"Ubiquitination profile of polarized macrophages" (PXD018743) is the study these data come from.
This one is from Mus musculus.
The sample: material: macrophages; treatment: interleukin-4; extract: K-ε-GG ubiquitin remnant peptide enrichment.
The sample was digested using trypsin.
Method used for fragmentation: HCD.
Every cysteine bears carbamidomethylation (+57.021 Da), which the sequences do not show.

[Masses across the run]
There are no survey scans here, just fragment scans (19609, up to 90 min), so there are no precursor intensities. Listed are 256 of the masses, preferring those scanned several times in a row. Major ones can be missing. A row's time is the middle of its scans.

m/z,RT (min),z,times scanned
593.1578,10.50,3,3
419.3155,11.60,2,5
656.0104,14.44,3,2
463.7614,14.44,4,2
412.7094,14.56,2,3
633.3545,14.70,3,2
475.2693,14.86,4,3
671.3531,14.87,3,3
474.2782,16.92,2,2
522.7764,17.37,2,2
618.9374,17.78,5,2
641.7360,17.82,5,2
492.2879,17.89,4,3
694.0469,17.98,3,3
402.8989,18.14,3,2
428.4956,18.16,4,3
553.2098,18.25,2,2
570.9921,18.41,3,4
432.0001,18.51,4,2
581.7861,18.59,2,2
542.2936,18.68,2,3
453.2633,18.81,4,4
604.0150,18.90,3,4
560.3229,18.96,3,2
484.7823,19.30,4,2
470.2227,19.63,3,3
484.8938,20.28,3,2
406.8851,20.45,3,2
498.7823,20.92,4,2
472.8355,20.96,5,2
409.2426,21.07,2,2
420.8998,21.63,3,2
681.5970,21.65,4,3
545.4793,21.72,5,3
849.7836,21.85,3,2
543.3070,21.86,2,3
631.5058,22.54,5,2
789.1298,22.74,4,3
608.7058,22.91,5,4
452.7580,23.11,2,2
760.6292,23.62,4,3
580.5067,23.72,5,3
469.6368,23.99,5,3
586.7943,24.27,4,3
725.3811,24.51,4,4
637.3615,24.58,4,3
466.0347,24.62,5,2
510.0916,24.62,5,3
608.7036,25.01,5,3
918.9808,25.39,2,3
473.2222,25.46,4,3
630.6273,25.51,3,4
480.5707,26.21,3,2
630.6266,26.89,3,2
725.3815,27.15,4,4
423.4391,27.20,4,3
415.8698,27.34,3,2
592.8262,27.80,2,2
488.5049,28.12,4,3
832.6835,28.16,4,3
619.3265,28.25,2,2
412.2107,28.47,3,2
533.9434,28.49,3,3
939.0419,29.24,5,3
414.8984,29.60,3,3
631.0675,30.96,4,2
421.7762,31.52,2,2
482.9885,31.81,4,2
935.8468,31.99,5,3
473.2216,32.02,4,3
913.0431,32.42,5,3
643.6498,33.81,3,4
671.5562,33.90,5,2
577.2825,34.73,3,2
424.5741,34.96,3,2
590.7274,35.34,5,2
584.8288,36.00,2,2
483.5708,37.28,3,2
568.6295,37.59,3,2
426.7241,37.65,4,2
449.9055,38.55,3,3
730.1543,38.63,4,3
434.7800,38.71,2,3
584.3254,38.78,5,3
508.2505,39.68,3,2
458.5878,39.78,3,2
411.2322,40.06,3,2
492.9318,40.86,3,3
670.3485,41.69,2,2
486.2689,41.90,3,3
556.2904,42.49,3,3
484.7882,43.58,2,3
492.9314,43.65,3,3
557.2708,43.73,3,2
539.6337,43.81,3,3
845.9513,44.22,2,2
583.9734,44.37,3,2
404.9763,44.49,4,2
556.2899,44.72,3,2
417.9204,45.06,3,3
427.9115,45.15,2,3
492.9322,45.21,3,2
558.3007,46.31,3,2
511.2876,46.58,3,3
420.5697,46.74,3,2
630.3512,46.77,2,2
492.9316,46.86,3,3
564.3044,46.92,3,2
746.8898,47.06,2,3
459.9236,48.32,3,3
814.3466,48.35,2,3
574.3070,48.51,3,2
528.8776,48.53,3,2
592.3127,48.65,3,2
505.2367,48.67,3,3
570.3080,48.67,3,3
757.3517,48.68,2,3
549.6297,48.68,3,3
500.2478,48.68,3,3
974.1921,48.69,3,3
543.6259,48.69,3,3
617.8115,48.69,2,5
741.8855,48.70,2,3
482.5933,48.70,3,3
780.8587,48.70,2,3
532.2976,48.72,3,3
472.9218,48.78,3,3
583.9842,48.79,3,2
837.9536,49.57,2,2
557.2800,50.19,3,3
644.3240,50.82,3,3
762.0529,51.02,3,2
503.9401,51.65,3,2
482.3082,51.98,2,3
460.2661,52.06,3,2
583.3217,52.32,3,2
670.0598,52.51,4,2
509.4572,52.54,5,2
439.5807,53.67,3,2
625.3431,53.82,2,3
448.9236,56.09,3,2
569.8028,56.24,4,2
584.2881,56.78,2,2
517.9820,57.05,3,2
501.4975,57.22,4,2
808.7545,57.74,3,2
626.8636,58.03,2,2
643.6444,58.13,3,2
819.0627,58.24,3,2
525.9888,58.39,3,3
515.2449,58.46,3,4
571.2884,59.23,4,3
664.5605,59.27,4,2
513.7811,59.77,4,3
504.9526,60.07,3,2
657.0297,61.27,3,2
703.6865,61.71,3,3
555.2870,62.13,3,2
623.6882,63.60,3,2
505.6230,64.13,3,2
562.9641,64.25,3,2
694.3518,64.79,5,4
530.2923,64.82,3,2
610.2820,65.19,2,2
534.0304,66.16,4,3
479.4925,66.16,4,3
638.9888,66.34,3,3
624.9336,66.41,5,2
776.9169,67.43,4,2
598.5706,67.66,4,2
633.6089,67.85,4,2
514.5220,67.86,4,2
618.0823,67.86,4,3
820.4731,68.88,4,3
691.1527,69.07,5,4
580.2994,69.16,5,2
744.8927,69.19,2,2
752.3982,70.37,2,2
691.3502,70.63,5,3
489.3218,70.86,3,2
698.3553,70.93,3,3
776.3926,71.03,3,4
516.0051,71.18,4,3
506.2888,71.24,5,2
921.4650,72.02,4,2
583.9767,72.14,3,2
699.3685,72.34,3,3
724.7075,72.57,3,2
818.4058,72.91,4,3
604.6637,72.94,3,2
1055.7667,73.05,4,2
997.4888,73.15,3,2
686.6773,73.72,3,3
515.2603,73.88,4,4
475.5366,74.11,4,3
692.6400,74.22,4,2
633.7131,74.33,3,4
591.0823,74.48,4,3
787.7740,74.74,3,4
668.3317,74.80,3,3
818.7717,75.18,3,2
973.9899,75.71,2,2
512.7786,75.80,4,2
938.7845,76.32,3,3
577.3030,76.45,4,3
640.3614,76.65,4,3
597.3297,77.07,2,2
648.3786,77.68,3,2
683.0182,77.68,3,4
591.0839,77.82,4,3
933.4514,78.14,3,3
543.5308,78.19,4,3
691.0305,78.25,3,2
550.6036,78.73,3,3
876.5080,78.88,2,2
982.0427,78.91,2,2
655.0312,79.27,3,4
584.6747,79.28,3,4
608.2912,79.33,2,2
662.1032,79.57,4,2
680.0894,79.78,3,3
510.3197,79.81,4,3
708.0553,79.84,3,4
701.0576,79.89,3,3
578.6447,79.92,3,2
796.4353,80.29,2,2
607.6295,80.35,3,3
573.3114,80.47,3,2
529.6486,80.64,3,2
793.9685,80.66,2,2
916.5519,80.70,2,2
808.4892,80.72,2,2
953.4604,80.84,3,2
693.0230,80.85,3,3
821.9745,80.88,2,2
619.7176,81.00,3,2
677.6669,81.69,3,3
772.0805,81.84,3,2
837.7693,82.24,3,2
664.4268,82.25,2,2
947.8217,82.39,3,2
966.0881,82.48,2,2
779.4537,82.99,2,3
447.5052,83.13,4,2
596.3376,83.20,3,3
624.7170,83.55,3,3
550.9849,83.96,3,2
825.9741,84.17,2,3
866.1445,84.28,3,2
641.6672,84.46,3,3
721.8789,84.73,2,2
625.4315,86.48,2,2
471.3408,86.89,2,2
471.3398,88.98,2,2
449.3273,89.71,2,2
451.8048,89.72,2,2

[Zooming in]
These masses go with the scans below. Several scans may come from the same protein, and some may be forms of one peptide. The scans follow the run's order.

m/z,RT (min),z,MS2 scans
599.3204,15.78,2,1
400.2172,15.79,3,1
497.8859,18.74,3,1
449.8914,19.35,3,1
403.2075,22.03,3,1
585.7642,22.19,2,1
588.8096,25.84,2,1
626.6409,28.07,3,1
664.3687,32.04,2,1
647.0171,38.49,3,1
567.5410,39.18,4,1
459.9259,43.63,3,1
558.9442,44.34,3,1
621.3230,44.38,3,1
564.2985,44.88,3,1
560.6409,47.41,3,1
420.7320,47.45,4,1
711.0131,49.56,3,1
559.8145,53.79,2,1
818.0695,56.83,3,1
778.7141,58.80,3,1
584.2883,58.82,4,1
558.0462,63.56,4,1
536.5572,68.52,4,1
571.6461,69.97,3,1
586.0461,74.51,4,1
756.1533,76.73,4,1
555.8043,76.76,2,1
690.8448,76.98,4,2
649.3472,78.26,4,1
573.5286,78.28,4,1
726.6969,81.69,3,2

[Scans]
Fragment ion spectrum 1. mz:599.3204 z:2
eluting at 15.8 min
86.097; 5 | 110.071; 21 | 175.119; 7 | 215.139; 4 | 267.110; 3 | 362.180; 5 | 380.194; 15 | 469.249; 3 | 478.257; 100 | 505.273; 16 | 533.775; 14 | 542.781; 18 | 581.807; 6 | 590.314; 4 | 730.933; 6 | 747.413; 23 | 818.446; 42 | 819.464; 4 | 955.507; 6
Fragment assignments:
86.097 → immonium L/I
110.071 → immonium H
175.119 → y1
215.139 → a2
267.110 → internal EH
362.180 → b3-H2O
380.194 → b3
469.249 → y8-H2O 2+
478.257 → y8 2+
505.273 → y5
533.775 → y9-H2O 2+
542.781 → y9 2+
590.314 → p-H2O 2+
747.413 → y6
818.446 → y7
955.507 → y8
Call: LEHAK[GG]SAATR 99%
From: Dolichyl-diphosphooligosaccharide--protein glycosyltransferase subunit 2 (Rpn2, Q9DBG6)

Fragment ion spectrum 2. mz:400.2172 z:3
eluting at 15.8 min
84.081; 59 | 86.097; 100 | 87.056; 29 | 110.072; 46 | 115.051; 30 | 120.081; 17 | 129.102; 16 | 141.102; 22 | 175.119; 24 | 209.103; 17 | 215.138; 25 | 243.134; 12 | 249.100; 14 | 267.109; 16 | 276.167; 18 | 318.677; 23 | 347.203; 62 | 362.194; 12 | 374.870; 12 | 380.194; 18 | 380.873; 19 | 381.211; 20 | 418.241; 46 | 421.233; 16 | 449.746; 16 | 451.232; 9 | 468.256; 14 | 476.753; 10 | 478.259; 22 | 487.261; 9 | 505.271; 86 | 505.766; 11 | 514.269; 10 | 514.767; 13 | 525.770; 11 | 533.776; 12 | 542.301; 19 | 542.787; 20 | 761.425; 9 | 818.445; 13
Fragment assignments:
86.097 → immonium L/I
110.072 → immonium H
175.119 → y1
209.103 → internal HA
215.138 → a2
243.134 → b2
249.100 → internal EH-H2O
267.109 → internal EH
276.167 → y2
347.203 → y3
380.194 → b3
418.241 → y4
451.232 → b4
478.259 → y8 2+
487.261 → y5-H2O
505.271 → y5
533.776 → y9-H2O 2+
542.787 → y9 2+
818.445 → y7
Call: LEHAK[GG]SAATR selected as M+1 99%
From: Dolichyl-diphosphooligosaccharide--protein glycosyltransferase subunit 2 (Rpn2, Q9DBG6)

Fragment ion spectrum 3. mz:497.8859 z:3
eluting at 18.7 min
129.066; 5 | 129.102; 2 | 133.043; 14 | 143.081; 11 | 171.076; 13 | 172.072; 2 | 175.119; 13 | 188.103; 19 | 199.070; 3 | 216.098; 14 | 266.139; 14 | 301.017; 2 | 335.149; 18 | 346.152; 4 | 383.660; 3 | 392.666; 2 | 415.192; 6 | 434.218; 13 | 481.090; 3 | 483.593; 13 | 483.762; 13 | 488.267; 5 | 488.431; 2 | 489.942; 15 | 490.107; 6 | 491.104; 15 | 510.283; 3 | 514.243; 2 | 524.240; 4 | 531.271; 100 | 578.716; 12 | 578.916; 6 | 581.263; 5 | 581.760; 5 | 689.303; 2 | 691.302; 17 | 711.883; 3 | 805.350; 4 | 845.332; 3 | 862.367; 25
Fragment assignments:
133.043 → immonium C(cam)
172.072 → internal GN
175.119 → y1
188.103 → a2
199.070 → b2-NH3
216.098 → b2
266.139 → y4 2+
335.149 → y2
346.152 → y5 2+
392.666 → b7-NH3 2+
415.192 → internal DGK[GG]
434.218 → y3
514.243 → y4-NH3
531.271 → y4
581.263 → y9 2+
581.760 → y9 2+ isotope
689.303 → y11 2+
691.302 → y5
805.350 → y6
845.332 → y7-NH3
862.367 → y7
Call: NTDGK[GG]GNCPVCR 99%
From: Tripartite motif-containing protein 30A (Trim30a, P15533)

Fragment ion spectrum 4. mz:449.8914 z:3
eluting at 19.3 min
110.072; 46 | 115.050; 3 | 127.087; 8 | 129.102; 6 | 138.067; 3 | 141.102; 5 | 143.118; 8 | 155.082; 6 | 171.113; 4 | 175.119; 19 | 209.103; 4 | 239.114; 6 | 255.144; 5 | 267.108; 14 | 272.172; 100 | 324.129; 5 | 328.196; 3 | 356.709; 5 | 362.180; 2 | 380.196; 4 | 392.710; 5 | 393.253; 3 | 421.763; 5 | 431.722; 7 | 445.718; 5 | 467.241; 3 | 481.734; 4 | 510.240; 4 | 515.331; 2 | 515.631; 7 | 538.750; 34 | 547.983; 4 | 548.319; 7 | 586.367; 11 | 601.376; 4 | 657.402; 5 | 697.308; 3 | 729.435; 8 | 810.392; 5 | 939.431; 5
Fragment assignments:
110.072 → immonium H
175.119 → y1
209.103 → internal HA
239.114 → a2
255.144 → y2-NH3
267.108 → b2
272.172 → y2
324.129 → internal HAD
362.180 → b3-H2O
380.196 → b3
445.718 → b6 2+
538.750 → b8 2+
Call: HELMK[GG]HADPR 98%
From: Very long chain fatty acid elongase 1 (Elovl1, Q9JLJ5)

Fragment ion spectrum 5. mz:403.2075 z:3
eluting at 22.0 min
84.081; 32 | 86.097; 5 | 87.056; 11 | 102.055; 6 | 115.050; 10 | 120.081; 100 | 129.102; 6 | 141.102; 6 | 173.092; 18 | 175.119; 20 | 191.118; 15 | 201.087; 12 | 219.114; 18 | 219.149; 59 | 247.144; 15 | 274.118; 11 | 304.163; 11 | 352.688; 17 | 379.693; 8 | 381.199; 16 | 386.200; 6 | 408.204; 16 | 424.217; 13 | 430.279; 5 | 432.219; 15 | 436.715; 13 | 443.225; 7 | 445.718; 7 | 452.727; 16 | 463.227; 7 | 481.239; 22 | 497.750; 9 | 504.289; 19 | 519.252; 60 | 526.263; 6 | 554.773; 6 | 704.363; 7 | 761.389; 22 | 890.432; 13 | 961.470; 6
Fragment assignments:
102.055 → immonium E
120.081 → immonium F
173.092 → internal AE-CO
175.119 → y1
191.118 → internal FA-CO
201.087 → internal AE
219.114 → internal FA
219.149 → a2
247.144 → b2
304.163 → y2
379.693 → b6-H2O 2+
381.199 → y5 2+
432.219 → y3
436.715 → y6-H2O 2+
443.225 → internal AEK[GG]
445.718 → y6 2+
452.727 → b7 2+
481.239 → y7 2+
519.252 → y4
554.773 → y8 2+
761.389 → y5
890.432 → y6
961.470 → y7
Call: VFAEK[GG]SQER 99%
From: Phosphoinositide 3-kinase adapter protein 1 (Pik3ap1, Q9EQ32)

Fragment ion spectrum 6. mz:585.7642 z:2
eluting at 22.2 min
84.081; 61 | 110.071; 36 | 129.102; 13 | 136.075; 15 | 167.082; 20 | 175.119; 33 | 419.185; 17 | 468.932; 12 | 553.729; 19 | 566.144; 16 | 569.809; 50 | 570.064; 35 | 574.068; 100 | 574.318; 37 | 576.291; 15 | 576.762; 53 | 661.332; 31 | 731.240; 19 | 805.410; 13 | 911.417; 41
Fragment assignments:
136.075 → immonium Y
175.119 → y1
419.185 → y3
576.762 → p-H2O 2+
661.332 → y4
911.417 → y6
Call: QMSYK[GG]EDR 99%
From: Paired amphipathic helix protein Sin3b (Sin3b, Q62141)

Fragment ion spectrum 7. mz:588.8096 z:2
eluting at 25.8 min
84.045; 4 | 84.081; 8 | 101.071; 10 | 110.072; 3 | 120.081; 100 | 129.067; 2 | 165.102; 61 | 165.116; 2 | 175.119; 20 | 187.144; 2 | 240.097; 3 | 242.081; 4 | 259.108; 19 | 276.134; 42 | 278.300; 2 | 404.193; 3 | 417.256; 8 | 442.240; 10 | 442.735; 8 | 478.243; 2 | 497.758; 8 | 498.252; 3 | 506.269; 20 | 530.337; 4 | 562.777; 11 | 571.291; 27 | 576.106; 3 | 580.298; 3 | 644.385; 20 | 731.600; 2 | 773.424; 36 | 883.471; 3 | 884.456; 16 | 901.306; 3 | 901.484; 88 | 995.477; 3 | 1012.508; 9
Fragment assignments:
84.045 → immonium E-H2O
101.071 → immonium Q
120.081 → immonium F
175.119 → y1
259.108 → b2-NH3
276.134 → b2
404.193 → b3
417.256 → y2
442.240 → y6-H2O 2+
442.735 → y6-NH3 2+
506.269 → y7-H2O 2+
530.337 → y3
580.298 → p-NH3 2+
644.385 → y4
773.424 → y5
883.471 → y6-H2O
884.456 → y6-NH3
901.484 → y6
1012.508 → y7-NH3
Call: FQQENLK[GG]R 99%
From: Phosphoinositide 3-kinase adapter protein 1 (Pik3ap1, Q9EQ32)

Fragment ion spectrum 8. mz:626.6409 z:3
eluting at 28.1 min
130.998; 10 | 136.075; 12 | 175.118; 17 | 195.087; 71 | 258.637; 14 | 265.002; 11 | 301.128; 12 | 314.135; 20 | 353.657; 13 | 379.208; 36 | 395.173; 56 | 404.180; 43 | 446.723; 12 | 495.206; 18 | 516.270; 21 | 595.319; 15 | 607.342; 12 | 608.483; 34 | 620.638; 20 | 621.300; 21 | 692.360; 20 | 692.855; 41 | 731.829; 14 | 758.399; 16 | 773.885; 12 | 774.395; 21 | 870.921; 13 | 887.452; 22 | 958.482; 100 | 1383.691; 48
Fragment assignments:
136.075 → immonium Y
175.118 → y1
195.087 → b2
258.637 → y4 2+
301.128 → internal HY
314.135 → b3-H2O
353.657 → b6 2+
379.208 → y3
395.173 → b7-H2O 2+
404.180 → b7 2+
495.206 → b4
516.270 → y4
620.638 → p-H2O 3+
692.360 → y11 2+
758.399 → y5
773.885 → y12 2+
870.921 → y14 2+
887.452 → y6
958.482 → y7
1383.691 → y11
Call: HGHYPNTIAEK[GG]HGFR 99%
From: Phosphoinositide 3-kinase adapter protein 1 (Pik3ap1, Q9EQ32)

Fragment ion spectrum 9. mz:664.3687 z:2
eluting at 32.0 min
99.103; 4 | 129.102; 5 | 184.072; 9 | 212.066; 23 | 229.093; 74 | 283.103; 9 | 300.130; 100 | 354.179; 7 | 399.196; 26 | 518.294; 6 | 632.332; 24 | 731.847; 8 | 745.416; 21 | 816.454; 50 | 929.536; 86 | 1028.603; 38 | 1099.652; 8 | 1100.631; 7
Fragment assignments:
129.102 → y1-H2O
212.066 → b2-NH3
229.093 → b2
283.103 → b3-NH3
300.130 → b3
399.196 → b4
518.294 → y3
632.332 → y4
745.416 → y5
816.454 → y6
929.536 → y7
1028.603 → y8
1099.652 → y9
Call: NNAVIAINK[GG]EK 98%
From: Tripartite motif-containing protein 30A (Trim30a, P15533)

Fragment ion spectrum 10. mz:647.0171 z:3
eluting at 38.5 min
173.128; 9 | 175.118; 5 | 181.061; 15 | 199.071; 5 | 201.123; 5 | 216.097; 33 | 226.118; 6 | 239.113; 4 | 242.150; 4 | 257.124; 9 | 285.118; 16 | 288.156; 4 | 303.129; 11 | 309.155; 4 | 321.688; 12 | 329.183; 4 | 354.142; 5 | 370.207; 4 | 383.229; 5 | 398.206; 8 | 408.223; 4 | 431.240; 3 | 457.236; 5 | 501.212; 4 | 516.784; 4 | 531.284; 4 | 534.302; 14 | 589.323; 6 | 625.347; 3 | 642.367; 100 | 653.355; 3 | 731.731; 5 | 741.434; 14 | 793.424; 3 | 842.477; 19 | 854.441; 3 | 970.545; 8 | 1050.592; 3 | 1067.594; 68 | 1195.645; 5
Fragment assignments:
173.128 → internal SL-CO
175.118 → y1
199.071 → b2-NH3
201.123 → internal SL
216.097 → b2
226.118 → internal QP
242.150 → internal LQ
257.124 → internal QQ
285.118 → b3-H2O
288.156 → internal SLS
303.129 → b3
321.688 → y4 2+
329.183 → internal QSL
370.207 → internal LQQ
398.206 → b4-H2O
457.236 → internal SLQQ
534.302 → y8 2+
589.323 → y9-H2O 2+
625.347 → y4-NH3
642.367 → y4
653.355 → y10-H2O 2+
741.434 → y5
842.477 → y6
854.441 → b8-H2O
970.545 → y7
1067.594 → y8
1195.645 → y9
Call: SQSLSLQQPQTVPQK[GG]R 99%
From: Tripartite motif-containing protein 30A (Trim30a, P15533)

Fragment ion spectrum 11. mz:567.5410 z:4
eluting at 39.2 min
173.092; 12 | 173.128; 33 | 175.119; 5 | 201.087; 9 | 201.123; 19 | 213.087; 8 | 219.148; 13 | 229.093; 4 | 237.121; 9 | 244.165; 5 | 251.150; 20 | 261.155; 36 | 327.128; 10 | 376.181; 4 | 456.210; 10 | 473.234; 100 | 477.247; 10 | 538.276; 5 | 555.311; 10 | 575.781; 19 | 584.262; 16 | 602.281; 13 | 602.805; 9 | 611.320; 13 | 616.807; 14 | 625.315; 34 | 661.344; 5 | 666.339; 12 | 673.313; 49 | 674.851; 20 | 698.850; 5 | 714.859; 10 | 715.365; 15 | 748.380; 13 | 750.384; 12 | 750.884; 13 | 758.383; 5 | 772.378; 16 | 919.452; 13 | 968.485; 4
Fragment assignments:
173.092 → internal AE-CO
201.087 → internal AE
213.087 → internal PD
237.121 → y4 2+
251.150 → b2
261.155 → y2
327.128 → internal PDN
376.181 → y3
456.210 → y4-NH3
473.234 → y4
575.781 → b9 2+
584.262 → y5-H2O
602.281 → y5
616.807 → b10-NH3 2+
625.315 → b10 2+
666.339 → b11-NH3 2+
673.313 → y6
674.851 → b11 2+
748.380 → b12 2+
772.378 → y7
919.452 → y8
Call: LHNQK[GG]TGQEVVFVAEPDNK 99%
From: Dolichyl-diphosphooligosaccharide--protein glycosyltransferase subunit 2 (Rpn2, Q9DBG6)

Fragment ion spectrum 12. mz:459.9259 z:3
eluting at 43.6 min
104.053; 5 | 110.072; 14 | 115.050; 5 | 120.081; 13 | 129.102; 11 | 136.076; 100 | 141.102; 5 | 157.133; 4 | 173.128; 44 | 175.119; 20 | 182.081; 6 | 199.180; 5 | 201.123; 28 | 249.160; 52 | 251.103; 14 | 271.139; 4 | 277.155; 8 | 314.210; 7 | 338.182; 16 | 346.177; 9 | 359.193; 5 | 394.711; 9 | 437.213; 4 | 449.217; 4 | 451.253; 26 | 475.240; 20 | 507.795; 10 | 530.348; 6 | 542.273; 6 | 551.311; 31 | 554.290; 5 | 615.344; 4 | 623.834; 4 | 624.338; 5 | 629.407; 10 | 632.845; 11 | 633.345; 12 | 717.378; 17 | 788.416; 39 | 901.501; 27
Fragment assignments:
110.072 → immonium H
136.076 → immonium Y
173.128 → internal SL-CO
175.119 → y1
201.123 → internal SL
249.160 → a2
251.103 → internal YS
277.155 → b2
314.210 → internal SLL
338.182 → y2
346.177 → b3-H2O
359.193 → y4 2+
394.711 → y5 2+
451.253 → y6 2+
475.240 → y3
507.795 → y7 2+
551.311 → y8 2+
623.834 → y9-H2O 2+
624.338 → y9-H2O 2+ isotope
632.845 → y9 2+
633.345 → y9 2+ isotope
717.378 → y4
788.416 → y5
901.501 → y6
Call: LYSLLAK[GG]HYR 99%
From: ADP-ribosylhydrolase ARH1 (Adprh, P54923)

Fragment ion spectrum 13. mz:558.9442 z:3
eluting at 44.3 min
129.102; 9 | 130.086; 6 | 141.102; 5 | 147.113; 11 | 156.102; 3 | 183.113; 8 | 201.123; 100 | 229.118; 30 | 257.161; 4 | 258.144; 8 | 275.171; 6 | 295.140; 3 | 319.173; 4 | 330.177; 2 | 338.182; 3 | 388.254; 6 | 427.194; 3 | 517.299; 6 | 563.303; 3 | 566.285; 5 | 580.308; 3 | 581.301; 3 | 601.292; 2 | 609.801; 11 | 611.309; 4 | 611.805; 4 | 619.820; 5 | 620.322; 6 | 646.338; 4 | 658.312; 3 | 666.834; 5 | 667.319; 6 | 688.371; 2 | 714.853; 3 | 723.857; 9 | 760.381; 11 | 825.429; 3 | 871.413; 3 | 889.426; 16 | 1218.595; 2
Fragment assignments:
129.102 → y1-H2O
130.086 → y1-NH3
147.113 → y1
201.123 → a2
229.118 → b2
257.161 → y2-H2O
258.144 → y2-NH3
275.171 → y2
330.177 → internal SK[GG]
388.254 → y3
517.299 → y4
566.285 → y8 2+
601.292 → y9-NH3 2+
609.801 → y9 2+
646.338 → y5
658.312 → y10-H2O 2+
667.319 → y10 2+
714.853 → y11-H2O 2+
723.857 → y11 2+
760.381 → y6
871.413 → y7-H2O
889.426 → y7
1218.595 → y9
Call: DLLDSK[GG]ENEELQK 99%
From: Tripartite motif-containing protein 30A (Trim30a, P15533)

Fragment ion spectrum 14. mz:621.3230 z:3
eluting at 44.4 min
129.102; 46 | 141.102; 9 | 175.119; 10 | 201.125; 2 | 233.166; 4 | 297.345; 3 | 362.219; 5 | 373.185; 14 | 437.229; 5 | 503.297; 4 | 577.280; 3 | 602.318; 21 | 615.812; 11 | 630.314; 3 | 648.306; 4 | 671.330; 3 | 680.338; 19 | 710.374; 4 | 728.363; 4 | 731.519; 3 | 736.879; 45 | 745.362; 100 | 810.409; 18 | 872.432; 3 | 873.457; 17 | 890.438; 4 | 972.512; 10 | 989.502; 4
Fragment assignments:
175.119 → y1
362.219 → a2
373.185 → y6 2+
437.229 → y7 2+
503.297 → b3
577.280 → y4
615.812 → y11 2+
648.306 → y5
671.330 → y12-H2O 2+
680.338 → y12 2+
728.363 → y13-NH3 2+
736.879 → y13 2+
745.362 → y6
810.409 → y14 2+
872.432 → b7-H2O
873.457 → y7
890.438 → b7
972.512 → y8
989.502 → b8
Call: K[GG]FLEGNSVKPASWER 99%
From: Phosphoinositide 3-kinase adapter protein 1 (Pik3ap1, Q9EQ32)

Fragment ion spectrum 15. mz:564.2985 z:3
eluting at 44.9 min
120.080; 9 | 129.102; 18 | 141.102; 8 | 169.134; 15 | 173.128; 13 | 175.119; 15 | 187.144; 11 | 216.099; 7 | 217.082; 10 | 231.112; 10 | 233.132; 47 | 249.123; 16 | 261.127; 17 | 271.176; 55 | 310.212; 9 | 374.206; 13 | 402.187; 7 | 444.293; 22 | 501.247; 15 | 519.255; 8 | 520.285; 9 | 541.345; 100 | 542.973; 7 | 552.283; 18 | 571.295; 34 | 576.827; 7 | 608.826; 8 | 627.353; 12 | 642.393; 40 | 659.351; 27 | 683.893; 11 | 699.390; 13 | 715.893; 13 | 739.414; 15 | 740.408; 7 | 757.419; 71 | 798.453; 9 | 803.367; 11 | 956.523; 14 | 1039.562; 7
Fragment assignments:
120.080 → immonium F
175.119 → y1
216.099 → internal SQ
217.082 → internal DT
249.123 → a2
271.176 → y5 2+
402.187 → b6-H2O 2+
444.293 → y4
501.247 → b3-H2O
519.255 → b3
541.345 → y5
642.393 → y6
739.414 → y7-H2O
757.419 → y7
803.367 → b6-H2O
Call: EFK[GG]SQSIDTPGVIR 90%
From: Paired amphipathic helix protein Sin3b (Sin3b, Q62141)
Probable second peptide in the scan: M[Oxidation]LITIM[Oxidation]GTVKPNANR (3+), giving b2 261.127, y5 571.295, y6 699.390, y7 798.453, y9 956.523

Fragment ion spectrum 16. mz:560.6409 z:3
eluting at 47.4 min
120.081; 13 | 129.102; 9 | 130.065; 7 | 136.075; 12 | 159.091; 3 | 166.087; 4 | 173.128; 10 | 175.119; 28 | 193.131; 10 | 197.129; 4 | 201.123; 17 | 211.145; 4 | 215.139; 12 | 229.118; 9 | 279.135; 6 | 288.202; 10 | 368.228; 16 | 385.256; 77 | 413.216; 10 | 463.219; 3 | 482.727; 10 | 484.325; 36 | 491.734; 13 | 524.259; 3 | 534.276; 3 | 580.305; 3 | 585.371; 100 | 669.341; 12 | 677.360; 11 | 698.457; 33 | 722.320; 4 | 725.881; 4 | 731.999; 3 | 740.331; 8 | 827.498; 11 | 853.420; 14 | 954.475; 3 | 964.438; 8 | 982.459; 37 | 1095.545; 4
Fragment assignments:
173.128 → internal TV-CO
175.119 → y1
193.131 → y3 2+
197.129 → internal VP
201.123 → internal TV
211.145 → internal PI
215.139 → internal IT
229.118 → internal DL
288.202 → y2
368.228 → y3-NH3
385.256 → y3
482.727 → b8-H2O 2+
484.325 → y4
491.734 → b8 2+
524.259 → b4
585.371 → y5
698.457 → y6
722.320 → b6-H2O
740.331 → b6
827.498 → y7
853.420 → b7
982.459 → b8
1095.545 → b9
Call: SGK[GG]HTDLEITVPIR 99%
From: Phosphoinositide 3-kinase adapter protein 1 (Pik3ap1, Q9EQ32)

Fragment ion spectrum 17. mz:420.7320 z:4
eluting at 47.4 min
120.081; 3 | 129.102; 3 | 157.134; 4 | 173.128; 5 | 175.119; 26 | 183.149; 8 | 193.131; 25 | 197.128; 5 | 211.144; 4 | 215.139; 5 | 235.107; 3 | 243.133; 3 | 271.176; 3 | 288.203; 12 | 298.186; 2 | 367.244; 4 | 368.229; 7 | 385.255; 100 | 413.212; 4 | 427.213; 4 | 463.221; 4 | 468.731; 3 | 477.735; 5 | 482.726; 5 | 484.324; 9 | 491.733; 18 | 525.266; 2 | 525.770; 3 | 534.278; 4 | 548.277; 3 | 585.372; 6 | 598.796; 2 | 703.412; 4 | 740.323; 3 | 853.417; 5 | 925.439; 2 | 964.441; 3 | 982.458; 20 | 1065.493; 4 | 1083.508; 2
Same neutral mass as scan 16, at another charge and at about the same time. The peaks in common include scan 16's b8, b8 2+, y1, y2, y3, y3 2+, y4 and y5.
Fragment assignments:
175.119 → y1
183.149 → internal PI-CO
193.131 → y3 2+
197.128 → internal VP
211.144 → internal PI
215.139 → internal IT
243.133 → internal LE
271.176 → y2-NH3
288.203 → y2
367.244 → y3-H2O
368.229 → y3-NH3
385.255 → y3
427.213 → b7 2+
482.726 → b8-H2O 2+
484.324 → y4
491.733 → b8 2+
548.277 → b9 2+
585.372 → y5
598.796 → b10 2+
853.417 → b7
964.441 → b8-H2O
982.458 → b8
Call: SGK[GG]HTDLEITVPIR 99%
From: Phosphoinositide 3-kinase adapter protein 1 (Pik3ap1, Q9EQ32)

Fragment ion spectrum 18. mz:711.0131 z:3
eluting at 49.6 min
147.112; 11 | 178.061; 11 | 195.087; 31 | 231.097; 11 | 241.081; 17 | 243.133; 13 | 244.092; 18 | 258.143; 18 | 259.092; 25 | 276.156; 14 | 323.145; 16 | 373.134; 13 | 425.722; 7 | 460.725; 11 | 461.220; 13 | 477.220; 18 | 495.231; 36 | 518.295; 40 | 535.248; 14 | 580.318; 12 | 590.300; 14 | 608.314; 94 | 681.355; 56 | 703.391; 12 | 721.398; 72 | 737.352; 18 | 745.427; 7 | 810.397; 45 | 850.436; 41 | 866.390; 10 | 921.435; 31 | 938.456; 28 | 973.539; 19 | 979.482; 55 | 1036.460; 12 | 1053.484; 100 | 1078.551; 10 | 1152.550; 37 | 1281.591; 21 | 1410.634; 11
Fragment assignments:
147.112 → y1
195.087 → b2
231.097 → internal EE-CO
241.081 → internal EE-H2O
243.133 → internal IE
244.092 → internal DQ
258.143 → y2-H2O
259.092 → internal EE
276.156 → y2
323.145 → b3
373.134 → internal DQE
425.722 → b8 2+
460.725 → y6-H2O 2+
461.220 → y6-NH3 2+
477.220 → b5-H2O
495.231 → b5
518.295 → y3
535.248 → internal EYK[GG]
580.318 → a6
590.300 → b6-H2O
608.314 → b6
681.355 → y4
703.391 → b7-H2O
721.398 → b7
810.397 → y5
850.436 → b8
921.435 → y6-NH3
938.456 → y6
979.482 → b9
1036.460 → y7-NH3
1053.484 → y7
1078.551 → b10
1152.550 → y8
1281.591 → y9
1410.634 → y10
Call: GHQTALIEEVDQEYK[GG]EK 99%
From: Tripartite motif-containing protein 30A (Trim30a, P15533)

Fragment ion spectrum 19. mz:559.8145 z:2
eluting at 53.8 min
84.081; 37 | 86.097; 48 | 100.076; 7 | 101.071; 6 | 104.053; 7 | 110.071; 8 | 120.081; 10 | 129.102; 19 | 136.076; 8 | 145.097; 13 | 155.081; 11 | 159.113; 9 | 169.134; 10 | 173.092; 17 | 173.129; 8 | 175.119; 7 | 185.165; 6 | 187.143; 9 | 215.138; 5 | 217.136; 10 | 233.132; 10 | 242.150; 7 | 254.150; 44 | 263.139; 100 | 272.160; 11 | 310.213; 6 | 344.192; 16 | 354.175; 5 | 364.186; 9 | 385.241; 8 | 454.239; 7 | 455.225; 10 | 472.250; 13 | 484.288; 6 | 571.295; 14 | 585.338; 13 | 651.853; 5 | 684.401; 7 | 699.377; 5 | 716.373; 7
Fragment assignments:
86.097 → immonium L/I
101.071 → immonium Q
120.081 → immonium F
145.097 → a2
155.081 → b2-H2O
173.092 → b2
242.150 → internal LQ
254.150 → b3-H2O
263.139 → y2
272.160 → b3
344.192 → internal K[GG]T
364.186 → y3
385.241 → b4
454.239 → internal QK[GG]T-H2O
472.250 → internal QK[GG]T
484.288 → internal LQK[GG]
585.338 → internal LQK[GG]T
716.373 → y5-H2O
Call: ATVLQK[GG]TPF 99%
From: Dolichyl-diphosphooligosaccharide--protein glycosyltransferase subunit 2 (Rpn2, Q9DBG6)

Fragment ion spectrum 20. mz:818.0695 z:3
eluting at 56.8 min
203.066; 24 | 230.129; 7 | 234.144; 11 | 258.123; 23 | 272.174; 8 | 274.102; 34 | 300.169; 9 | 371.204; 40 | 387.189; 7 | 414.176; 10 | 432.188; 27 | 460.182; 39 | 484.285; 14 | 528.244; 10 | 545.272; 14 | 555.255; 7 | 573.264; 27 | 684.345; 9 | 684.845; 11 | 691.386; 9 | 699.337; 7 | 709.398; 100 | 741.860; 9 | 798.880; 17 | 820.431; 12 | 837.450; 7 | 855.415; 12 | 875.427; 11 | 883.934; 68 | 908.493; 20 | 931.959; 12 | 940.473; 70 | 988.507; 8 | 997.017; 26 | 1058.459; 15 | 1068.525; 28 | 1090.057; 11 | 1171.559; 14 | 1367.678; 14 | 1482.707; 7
Fragment assignments:
203.066 → b2
230.129 → internal AW-CO
234.144 → y2
258.123 → internal AW
272.174 → internal WL-CO
274.102 → b3
300.169 → internal WL
371.204 → y3
432.188 → a4
460.182 → b4
484.285 → y4
545.272 → a5
555.255 → b5-H2O
573.264 → b5
684.345 → y11 2+
684.845 → y11 2+ isotope
691.386 → y6-H2O
709.398 → y6
741.860 → y12 2+
798.880 → y13 2+
820.431 → y7-NH3
837.450 → y7
855.415 → y14 2+
875.427 → y15-NH3 2+
883.934 → y15 2+
908.493 → y8
931.959 → y16-NH3 2+
940.473 → y16 2+
988.507 → y17-NH3 2+
997.017 → y17 2+
1068.525 → y9
1090.057 → y18 2+
1367.678 → y11
1482.707 → y12
Call: SDAWLLGLNDGK[GG]CAQPQLHSK 99%
From: Tripartite motif-containing protein 30A (Trim30a, P15533)

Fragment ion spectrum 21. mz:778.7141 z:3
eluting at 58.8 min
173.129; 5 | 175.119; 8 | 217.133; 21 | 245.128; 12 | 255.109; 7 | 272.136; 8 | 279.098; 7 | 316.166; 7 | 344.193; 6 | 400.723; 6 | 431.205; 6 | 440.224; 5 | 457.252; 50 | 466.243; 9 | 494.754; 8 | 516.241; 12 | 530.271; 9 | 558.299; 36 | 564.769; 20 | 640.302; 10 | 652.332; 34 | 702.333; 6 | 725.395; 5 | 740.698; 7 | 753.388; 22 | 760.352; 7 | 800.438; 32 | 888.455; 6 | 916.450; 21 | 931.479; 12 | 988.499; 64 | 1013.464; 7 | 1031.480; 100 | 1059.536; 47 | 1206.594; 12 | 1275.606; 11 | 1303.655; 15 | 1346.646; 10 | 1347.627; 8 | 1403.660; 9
Fragment assignments:
175.119 → y1
217.133 → internal PF-CO
245.128 → internal PF
255.109 → b2-NH3
272.136 → b2
279.098 → internal YD
316.166 → internal PFA
344.193 → internal K[GG]T
400.723 → y6 2+
431.205 → internal GMK[GG]
440.224 → y4-NH3
457.252 → y4
466.243 → b4
494.754 → y8 2+
516.241 → b9 2+
530.271 → y9 2+
558.299 → y5
564.769 → b10 2+
640.302 → b6
652.332 → y11 2+
702.333 → b13 2+
725.395 → a7
753.388 → b7
800.438 → y6
888.455 → a8
916.450 → b8
931.479 → y7
988.499 → y8
1013.464 → b9-H2O
1031.480 → b9
1059.536 → y9
1206.594 → y10
1275.606 → b11
1303.655 → y11
1346.646 → b12
1403.660 → b13
Call: DRPPSSIYDPFAGMK[GG]TPGQR 99%
From: Phosphoinositide 3-kinase adapter protein 1 (Pik3ap1, Q9EQ32)

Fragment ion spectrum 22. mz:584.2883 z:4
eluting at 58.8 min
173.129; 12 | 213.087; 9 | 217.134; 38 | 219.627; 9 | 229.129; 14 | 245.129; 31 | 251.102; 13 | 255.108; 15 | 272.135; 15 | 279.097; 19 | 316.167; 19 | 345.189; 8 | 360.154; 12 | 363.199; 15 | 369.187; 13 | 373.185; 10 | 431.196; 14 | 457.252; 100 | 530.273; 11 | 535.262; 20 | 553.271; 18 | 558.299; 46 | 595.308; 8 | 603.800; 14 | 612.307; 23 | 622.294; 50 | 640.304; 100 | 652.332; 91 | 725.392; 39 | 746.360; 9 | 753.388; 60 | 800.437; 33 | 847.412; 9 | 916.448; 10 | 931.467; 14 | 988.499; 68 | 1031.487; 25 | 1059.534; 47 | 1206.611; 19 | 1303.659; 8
Same neutral mass as scan 21, in a different charge state and at about the same time. Shared peaks include that scan's y5, y6, y8, y9, y9 2+, y10, y11 and y11 2+.
Fragment assignments:
213.087 → internal DP
217.134 → internal PF-CO
229.129 → y4 2+
245.129 → internal PF
251.102 → internal YD-CO
255.108 → b2-NH3
272.135 → b2
279.097 → internal YD
316.167 → internal PFA
360.154 → internal DPF
369.187 → b3
373.185 → internal PFAG
457.252 → y4
530.273 → y9 2+
535.262 → b5-H2O
553.271 → b5
558.299 → y5
603.800 → y10 2+
612.307 → a6
622.294 → b6-H2O
640.304 → b6
652.332 → y11 2+
725.392 → a7
746.360 → internal PFAGMK[GG]
753.388 → b7
800.437 → y6
916.448 → b8
988.499 → y8
1031.487 → b9
1059.534 → y9
1206.611 → y10
1303.659 → y11
Call: DRPPSSIYDPFAGMK[GG]TPGQR 99%
From: Phosphoinositide 3-kinase adapter protein 1 (Pik3ap1, Q9EQ32)

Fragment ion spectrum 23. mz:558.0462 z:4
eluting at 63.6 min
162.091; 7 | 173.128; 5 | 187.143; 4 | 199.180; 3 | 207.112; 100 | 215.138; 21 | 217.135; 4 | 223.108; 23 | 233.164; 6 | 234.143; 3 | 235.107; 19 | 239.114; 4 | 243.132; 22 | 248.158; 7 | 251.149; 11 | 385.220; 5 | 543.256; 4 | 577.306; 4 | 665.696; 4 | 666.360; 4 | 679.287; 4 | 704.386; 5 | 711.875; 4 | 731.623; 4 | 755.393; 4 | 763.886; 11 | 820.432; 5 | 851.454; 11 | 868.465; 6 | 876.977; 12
Fragment assignments:
207.112 → a2
215.138 → internal LE-CO
235.107 → b2
239.114 → internal HT
243.132 → internal LE
248.158 → y2
251.149 → internal LH
385.220 → y3
665.696 → y15 3+
755.393 → y6
763.886 → y11 2+
820.432 → y12 2+
868.465 → y13-NH3 2+
876.977 → y13 2+
Call: SFLEILHTYQK[GG]EQLHTK 90%
From: Paired amphipathic helix protein Sin3b (Sin3b, Q62141)

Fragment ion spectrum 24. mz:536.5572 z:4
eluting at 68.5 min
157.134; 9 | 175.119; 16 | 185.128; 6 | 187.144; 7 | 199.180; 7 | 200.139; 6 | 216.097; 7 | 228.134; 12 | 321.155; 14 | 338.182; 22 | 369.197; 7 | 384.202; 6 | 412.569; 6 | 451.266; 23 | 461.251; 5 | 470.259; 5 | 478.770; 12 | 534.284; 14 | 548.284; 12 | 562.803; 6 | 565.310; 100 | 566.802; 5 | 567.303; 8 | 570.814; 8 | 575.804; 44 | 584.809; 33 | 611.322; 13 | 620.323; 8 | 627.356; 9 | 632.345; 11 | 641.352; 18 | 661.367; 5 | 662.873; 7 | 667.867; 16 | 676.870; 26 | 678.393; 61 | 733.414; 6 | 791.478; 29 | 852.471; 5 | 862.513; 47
Fragment assignments: no assignments
Call: no confident match

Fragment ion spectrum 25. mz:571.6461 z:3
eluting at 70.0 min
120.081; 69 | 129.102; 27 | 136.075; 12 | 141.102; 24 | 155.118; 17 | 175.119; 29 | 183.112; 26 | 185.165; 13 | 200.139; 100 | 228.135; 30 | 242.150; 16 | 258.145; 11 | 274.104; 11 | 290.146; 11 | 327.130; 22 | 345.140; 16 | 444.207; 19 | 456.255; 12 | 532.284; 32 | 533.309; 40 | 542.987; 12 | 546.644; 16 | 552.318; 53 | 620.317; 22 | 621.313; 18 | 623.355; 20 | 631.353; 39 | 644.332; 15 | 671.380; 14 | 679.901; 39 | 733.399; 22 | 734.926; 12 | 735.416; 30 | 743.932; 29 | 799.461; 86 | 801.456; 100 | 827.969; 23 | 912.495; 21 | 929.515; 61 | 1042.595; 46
Fragment assignments:
175.119 → y1
200.139 → a2
228.135 → b2
258.145 → internal SAV
274.104 → internal DAS
290.146 → y2
345.140 → internal DASA
456.255 → y7-H2O 2+
532.284 → y3
631.353 → y4
801.456 → y6
929.515 → y7
1042.595 → y8
Call: NLDASAVIQGLVK[GG]DR 99%
From: WD repeat-containing protein 75 (Wdr75, Q3U821)

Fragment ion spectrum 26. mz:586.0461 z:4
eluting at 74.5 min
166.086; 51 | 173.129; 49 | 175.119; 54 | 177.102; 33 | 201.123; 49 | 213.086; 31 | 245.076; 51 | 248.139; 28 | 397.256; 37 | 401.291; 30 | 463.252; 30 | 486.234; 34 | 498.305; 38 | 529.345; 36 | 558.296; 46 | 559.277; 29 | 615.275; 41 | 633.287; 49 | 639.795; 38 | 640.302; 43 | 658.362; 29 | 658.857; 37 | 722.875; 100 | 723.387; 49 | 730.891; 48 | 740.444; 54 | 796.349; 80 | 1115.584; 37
Fragment assignments:
173.129 → internal TV-CO
201.123 → internal TV
245.076 → internal DE
248.139 → a2
397.256 → y3
486.234 → b4-H2O
498.305 → y4
558.296 → y8 2+
615.275 → b5-H2O
633.287 → b5
722.875 → y11 2+
740.444 → y5
796.349 → b6
1115.584 → y8
Call: QFIDEYVETVDM[Oxidation]LK[GG]THIK selected as M+2 90%
From: Phosphoinositide 3-kinase adapter protein 1 (Pik3ap1, Q9EQ32)

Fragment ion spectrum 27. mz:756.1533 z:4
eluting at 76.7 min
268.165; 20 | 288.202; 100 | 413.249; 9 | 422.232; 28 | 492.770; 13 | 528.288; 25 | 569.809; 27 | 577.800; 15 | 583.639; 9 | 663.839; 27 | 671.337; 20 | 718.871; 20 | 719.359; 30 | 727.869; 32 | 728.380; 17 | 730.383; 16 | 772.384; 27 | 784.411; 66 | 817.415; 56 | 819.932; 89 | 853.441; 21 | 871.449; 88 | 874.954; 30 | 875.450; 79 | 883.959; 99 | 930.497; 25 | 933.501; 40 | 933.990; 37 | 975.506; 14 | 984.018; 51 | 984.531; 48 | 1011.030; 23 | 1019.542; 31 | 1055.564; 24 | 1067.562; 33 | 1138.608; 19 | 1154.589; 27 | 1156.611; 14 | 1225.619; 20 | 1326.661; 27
Fragment assignments:
288.202 → y2
413.249 → b3
492.770 → b8 2+
528.288 → b9 2+
569.809 → b10-H2O 2+
577.800 → y10 2+
663.839 → y12 2+
671.337 → b5
718.871 → y13-H2O 2+
719.359 → y13-NH3 2+
727.869 → y13 2+
730.383 → y6
772.384 → b6
784.411 → y14 2+
817.415 → y7
819.932 → y15 2+
853.441 → b7-H2O
871.449 → b7
874.954 → y16-H2O 2+
875.450 → y16-NH3 2+
883.959 → y16 2+
930.497 → y8
933.501 → y17 2+
975.506 → y18-NH3 2+
984.018 → y18 2+
984.531 → b8
1011.030 → y19-NH3 2+
1019.542 → y19 2+
1055.564 → b9
1067.562 → y9
1138.608 → b10-H2O
1154.589 → y10
1156.611 → b10
1225.619 → y11
1326.661 → y12
Call: LGK[GG]EETVLATVQALQTASHLSQQADLR 99%
From: Dolichyl-diphosphooligosaccharide--protein glycosyltransferase subunit 2 (Rpn2, Q9DBG6)

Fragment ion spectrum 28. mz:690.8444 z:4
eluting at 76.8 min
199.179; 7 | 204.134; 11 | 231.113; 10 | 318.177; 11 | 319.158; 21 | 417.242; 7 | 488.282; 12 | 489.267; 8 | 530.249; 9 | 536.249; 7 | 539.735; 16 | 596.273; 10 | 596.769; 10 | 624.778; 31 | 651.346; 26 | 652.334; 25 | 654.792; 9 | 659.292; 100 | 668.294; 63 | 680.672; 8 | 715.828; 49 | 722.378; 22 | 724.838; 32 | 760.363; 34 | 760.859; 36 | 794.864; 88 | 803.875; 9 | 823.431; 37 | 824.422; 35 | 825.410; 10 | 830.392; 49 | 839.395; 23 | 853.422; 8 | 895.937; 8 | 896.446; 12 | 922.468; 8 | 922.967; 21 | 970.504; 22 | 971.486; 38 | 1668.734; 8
Fragment assignments:
204.134 → y2
318.177 → y3
417.242 → y4
488.282 → y5
536.249 → b15 3+
539.735 → b9 2+
596.273 → b10 2+
624.778 → b11 2+
651.346 → y6
659.292 → b12-H2O 2+
668.294 → b12 2+
715.828 → b13-H2O 2+
722.378 → y7
724.838 → b13 2+
760.363 → b14 2+
760.859 → b14 2+ isotope
794.864 → b15-H2O 2+
803.875 → b15 2+
823.431 → y8
830.392 → b16-H2O 2+
839.395 → b16 2+
895.937 → b17 2+
896.446 → b17 2+ isotope
970.504 → y9
Call: M[Oxidation]THHHPTGYLGSLASALFTAYAVNGK 99%
From: ADP-ribosylhydrolase ARH1 (Adprh, P54923)

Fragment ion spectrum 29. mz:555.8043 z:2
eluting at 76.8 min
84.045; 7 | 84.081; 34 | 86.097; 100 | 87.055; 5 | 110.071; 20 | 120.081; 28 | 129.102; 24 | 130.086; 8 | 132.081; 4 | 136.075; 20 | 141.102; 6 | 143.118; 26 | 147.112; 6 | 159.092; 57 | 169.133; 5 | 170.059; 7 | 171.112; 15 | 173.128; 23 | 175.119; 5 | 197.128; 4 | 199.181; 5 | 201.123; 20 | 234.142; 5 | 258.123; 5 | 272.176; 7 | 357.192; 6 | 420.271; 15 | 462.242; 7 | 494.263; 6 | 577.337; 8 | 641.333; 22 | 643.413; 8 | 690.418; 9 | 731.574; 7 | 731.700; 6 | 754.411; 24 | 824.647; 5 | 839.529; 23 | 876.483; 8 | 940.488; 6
Fragment assignments:
84.081 → immonium K-NH3
86.097 → immonium L/I
120.081 → immonium F
129.102 → y1-H2O
130.086 → y1-NH3
143.118 → a2
147.112 → y1
159.092 → immonium W
171.112 → b2
173.128 → internal LS-CO
201.123 → internal LS
234.142 → y2
258.123 → internal AW
357.192 → b3
462.242 → y7-NH3 2+
494.263 → y4
577.337 → y5-CH4SO
641.333 → y5
690.418 → y6-CH4SO
754.411 → y6
940.488 → y7
Call: VAWLFM[Oxidation]LSK 99%
From: Very long chain fatty acid elongase 1 (Elovl1, Q9JLJ5)

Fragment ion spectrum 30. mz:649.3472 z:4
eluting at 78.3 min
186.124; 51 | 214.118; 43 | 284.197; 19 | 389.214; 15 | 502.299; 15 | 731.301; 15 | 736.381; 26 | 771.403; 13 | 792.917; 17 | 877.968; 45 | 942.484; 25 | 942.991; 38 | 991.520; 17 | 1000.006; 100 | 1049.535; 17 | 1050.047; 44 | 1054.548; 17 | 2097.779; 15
Fragment assignments:
186.124 → internal VN-CO
214.118 → internal VN
284.197 → b3
389.214 → y3
502.299 → y4
736.381 → y10 2+
792.917 → y11 2+
877.968 → y13 2+
942.484 → y14 2+
942.991 → y14 2+ isotope
1000.006 → y15 2+
1049.535 → y16 2+
Call: LGIVNVDEAVLHFK[GG]EWQLNQK 90%
From: Phosphoinositide 3-kinase adapter protein 1 (Pik3ap1, Q9EQ32)

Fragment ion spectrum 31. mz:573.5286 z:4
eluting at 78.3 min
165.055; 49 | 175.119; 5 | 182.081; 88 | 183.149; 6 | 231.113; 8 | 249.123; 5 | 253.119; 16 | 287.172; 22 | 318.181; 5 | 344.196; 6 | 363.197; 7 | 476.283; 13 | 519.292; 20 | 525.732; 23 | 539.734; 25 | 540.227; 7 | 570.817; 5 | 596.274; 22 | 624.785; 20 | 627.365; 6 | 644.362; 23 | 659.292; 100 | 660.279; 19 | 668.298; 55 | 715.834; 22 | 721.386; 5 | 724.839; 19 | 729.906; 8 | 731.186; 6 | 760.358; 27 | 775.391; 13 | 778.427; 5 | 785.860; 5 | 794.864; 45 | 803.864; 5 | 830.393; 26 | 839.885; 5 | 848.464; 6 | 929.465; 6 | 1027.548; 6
Relative to scan 28, this peptide measures about 469.26 Da lighter. Shared peaks include scan 28's b9 2+, b10 2+, b11 2+, b12 2+, b13 2+, b14 2+ and b15 2+. Shifted by that mass: that scan's y6 to 182.081 (y1 here), y7 to 253.119 (y2 here).
Fragment assignments:
182.081 → y1
231.113 → internal FT-H2O
249.123 → internal FT
253.119 → y2
539.734 → b9 2+
596.274 → b10 2+
624.785 → b11 2+
659.292 → b12-H2O 2+
660.279 → b5
668.298 → b12 2+
715.834 → b13-H2O 2+
724.839 → b13 2+
760.358 → b14 2+
794.864 → b15-H2O 2+
803.864 → b15 2+
830.393 → b16-H2O 2+
Call: M[Oxidation]THHHPTGYLGSLASALFTAY 98%
From: ADP-ribosylhydrolase ARH1 (Adprh, P54923)

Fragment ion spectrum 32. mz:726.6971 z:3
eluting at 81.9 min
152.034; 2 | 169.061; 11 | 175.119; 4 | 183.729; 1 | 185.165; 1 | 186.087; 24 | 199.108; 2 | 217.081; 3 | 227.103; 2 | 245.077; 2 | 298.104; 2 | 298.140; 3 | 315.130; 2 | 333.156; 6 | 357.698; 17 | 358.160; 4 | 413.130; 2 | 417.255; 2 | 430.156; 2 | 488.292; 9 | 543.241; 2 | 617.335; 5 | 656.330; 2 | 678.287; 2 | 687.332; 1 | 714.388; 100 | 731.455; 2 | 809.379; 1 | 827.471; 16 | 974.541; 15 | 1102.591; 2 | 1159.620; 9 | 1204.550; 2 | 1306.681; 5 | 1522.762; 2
Fragment assignments:
169.061 → b2-NH3
175.119 → y1
186.087 → b2
199.108 → internal PE-CO
217.081 → internal SE
227.103 → internal PE
245.077 → internal ED
298.104 → b3-NH3
298.140 → internal PEA
315.130 → b3
333.156 → internal FGQ
357.698 → y5 2+
358.160 → internal EDL
413.130 → b4-NH3
417.255 → y2
430.156 → b4
488.292 → y3
543.241 → b5
617.335 → y4
656.330 → b6
714.388 → y5
827.471 → y6
974.541 → y7
1102.591 → y8
1159.620 → y9
1204.550 → b11
1306.681 → y10
1522.762 → y12
Call: GQEDLLSEFGQFLPEAK[GG]R 99%
From: Paired amphipathic helix protein Sin3b (Sin3b, Q62141)

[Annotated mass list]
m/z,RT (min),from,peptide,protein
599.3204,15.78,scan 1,LEHAK[GG]SAATR,Rpn2
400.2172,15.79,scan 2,LEHAK[GG]SAATR selected as M+1,Rpn2
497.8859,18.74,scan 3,NTDGK[GG]GNCPVCR,Trim30a
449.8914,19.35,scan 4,HELMK[GG]HADPR,Elovl1
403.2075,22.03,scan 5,VFAEK[GG]SQER,Pik3ap1
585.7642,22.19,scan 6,QMSYK[GG]EDR,Sin3b
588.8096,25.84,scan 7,FQQENLK[GG]R,Pik3ap1
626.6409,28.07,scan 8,HGHYPNTIAEK[GG]HGFR,Pik3ap1
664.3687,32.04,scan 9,NNAVIAINK[GG]EK,Trim30a
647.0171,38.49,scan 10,SQSLSLQQPQTVPQK[GG]R,Trim30a
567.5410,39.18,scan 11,LHNQK[GG]TGQEVVFVAEPDNK,Rpn2
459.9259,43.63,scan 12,LYSLLAK[GG]HYR,Adprh
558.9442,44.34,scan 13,DLLDSK[GG]ENEELQK,Trim30a
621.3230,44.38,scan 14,K[GG]FLEGNSVKPASWER,Pik3ap1
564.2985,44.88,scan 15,EFK[GG]SQSIDTPGVIR,Sin3b
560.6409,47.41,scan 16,SGK[GG]HTDLEITVPIR,Pik3ap1
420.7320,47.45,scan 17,SGK[GG]HTDLEITVPIR,Pik3ap1
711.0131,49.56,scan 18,GHQTALIEEVDQEYK[GG]EK,Trim30a
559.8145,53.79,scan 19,ATVLQK[GG]TPF,Rpn2
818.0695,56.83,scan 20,SDAWLLGLNDGK[GG]CAQPQLHSK,Trim30a
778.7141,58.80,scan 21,DRPPSSIYDPFAGMK[GG]TPGQR,Pik3ap1
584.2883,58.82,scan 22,DRPPSSIYDPFAGMK[GG]TPGQR,Pik3ap1
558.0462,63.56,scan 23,SFLEILHTYQK[GG]EQLHTK,Sin3b
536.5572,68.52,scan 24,unknown,-
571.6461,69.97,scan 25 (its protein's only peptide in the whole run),NLDASAVIQGLVK[GG]DR,Wdr75 (rests on one peptide)
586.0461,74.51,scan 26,QFIDEYVETVDM[Oxidation]LK[GG]THIK selected as M+2,Pik3ap1
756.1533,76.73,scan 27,LGK[GG]EETVLATVQALQTASHLSQQADLR,Rpn2
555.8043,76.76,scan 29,VAWLFM[Oxidation]LSK,Elovl1
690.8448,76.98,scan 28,M[Oxidation]THHHPTGYLGSLASALFTAYAVNGK,Adprh
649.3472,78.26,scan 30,LGIVNVDEAVLHFK[GG]EWQLNQK,Pik3ap1
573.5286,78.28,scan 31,M[Oxidation]THHHPTGYLGSLASALFTAY,Adprh
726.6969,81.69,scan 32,GQEDLLSEFGQFLPEAK[GG]R,Sin3b

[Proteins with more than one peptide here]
- Scans 1, 2, 11, 19 and 27: 4 peptides of Dolichyl-diphosphooligosaccharide--protein glycosyltransferase subunit 2 (Rpn2, Q9DBG6). These scans cover residues 152-178, 307-325 and 438-456 of its 631 residues.
- Scans 3, 9, 10, 13, 18 and 20: 6 peptides of Tripartite motif-containing protein 30A (Trim30a, P15533). These scans cover residues 48-59, 126-142, 191-203, 258-273, 308-318 and 359-379 of its 496 residues.
- Scans 4 and 29: 2 peptides of Very long chain fatty acid elongase 1 (Elovl1, Q9JLJ5). These scans cover residues 9-18 and 110-118 of its 279 residues.
- Scans 5, 7, 8, 14, 16, 17, 21, 22, 26 and 30: 8 peptides of Phosphoinositide 3-kinase adapter protein 1 (Pik3ap1, Q9EQ32). These scans cover residues 372-386, 390-407, 488-502, 557-565, 587-606, 617-637, 645-652 and 667-680 of its 811 residues.
- Scans 6, 15, 23 and 32: 4 peptides of Paired amphipathic helix protein Sin3b (Sin3b, Q62141). These scans cover residues 64-77, 135-142, 177-193 and 215-232 of its 1098 residues.
- Scans 12, 28 and 31: 3 peptides of ADP-ribosylhydrolase ARH1 (Adprh, P54923). These scans cover residues 84-93 and 166-191 of its 362 residues.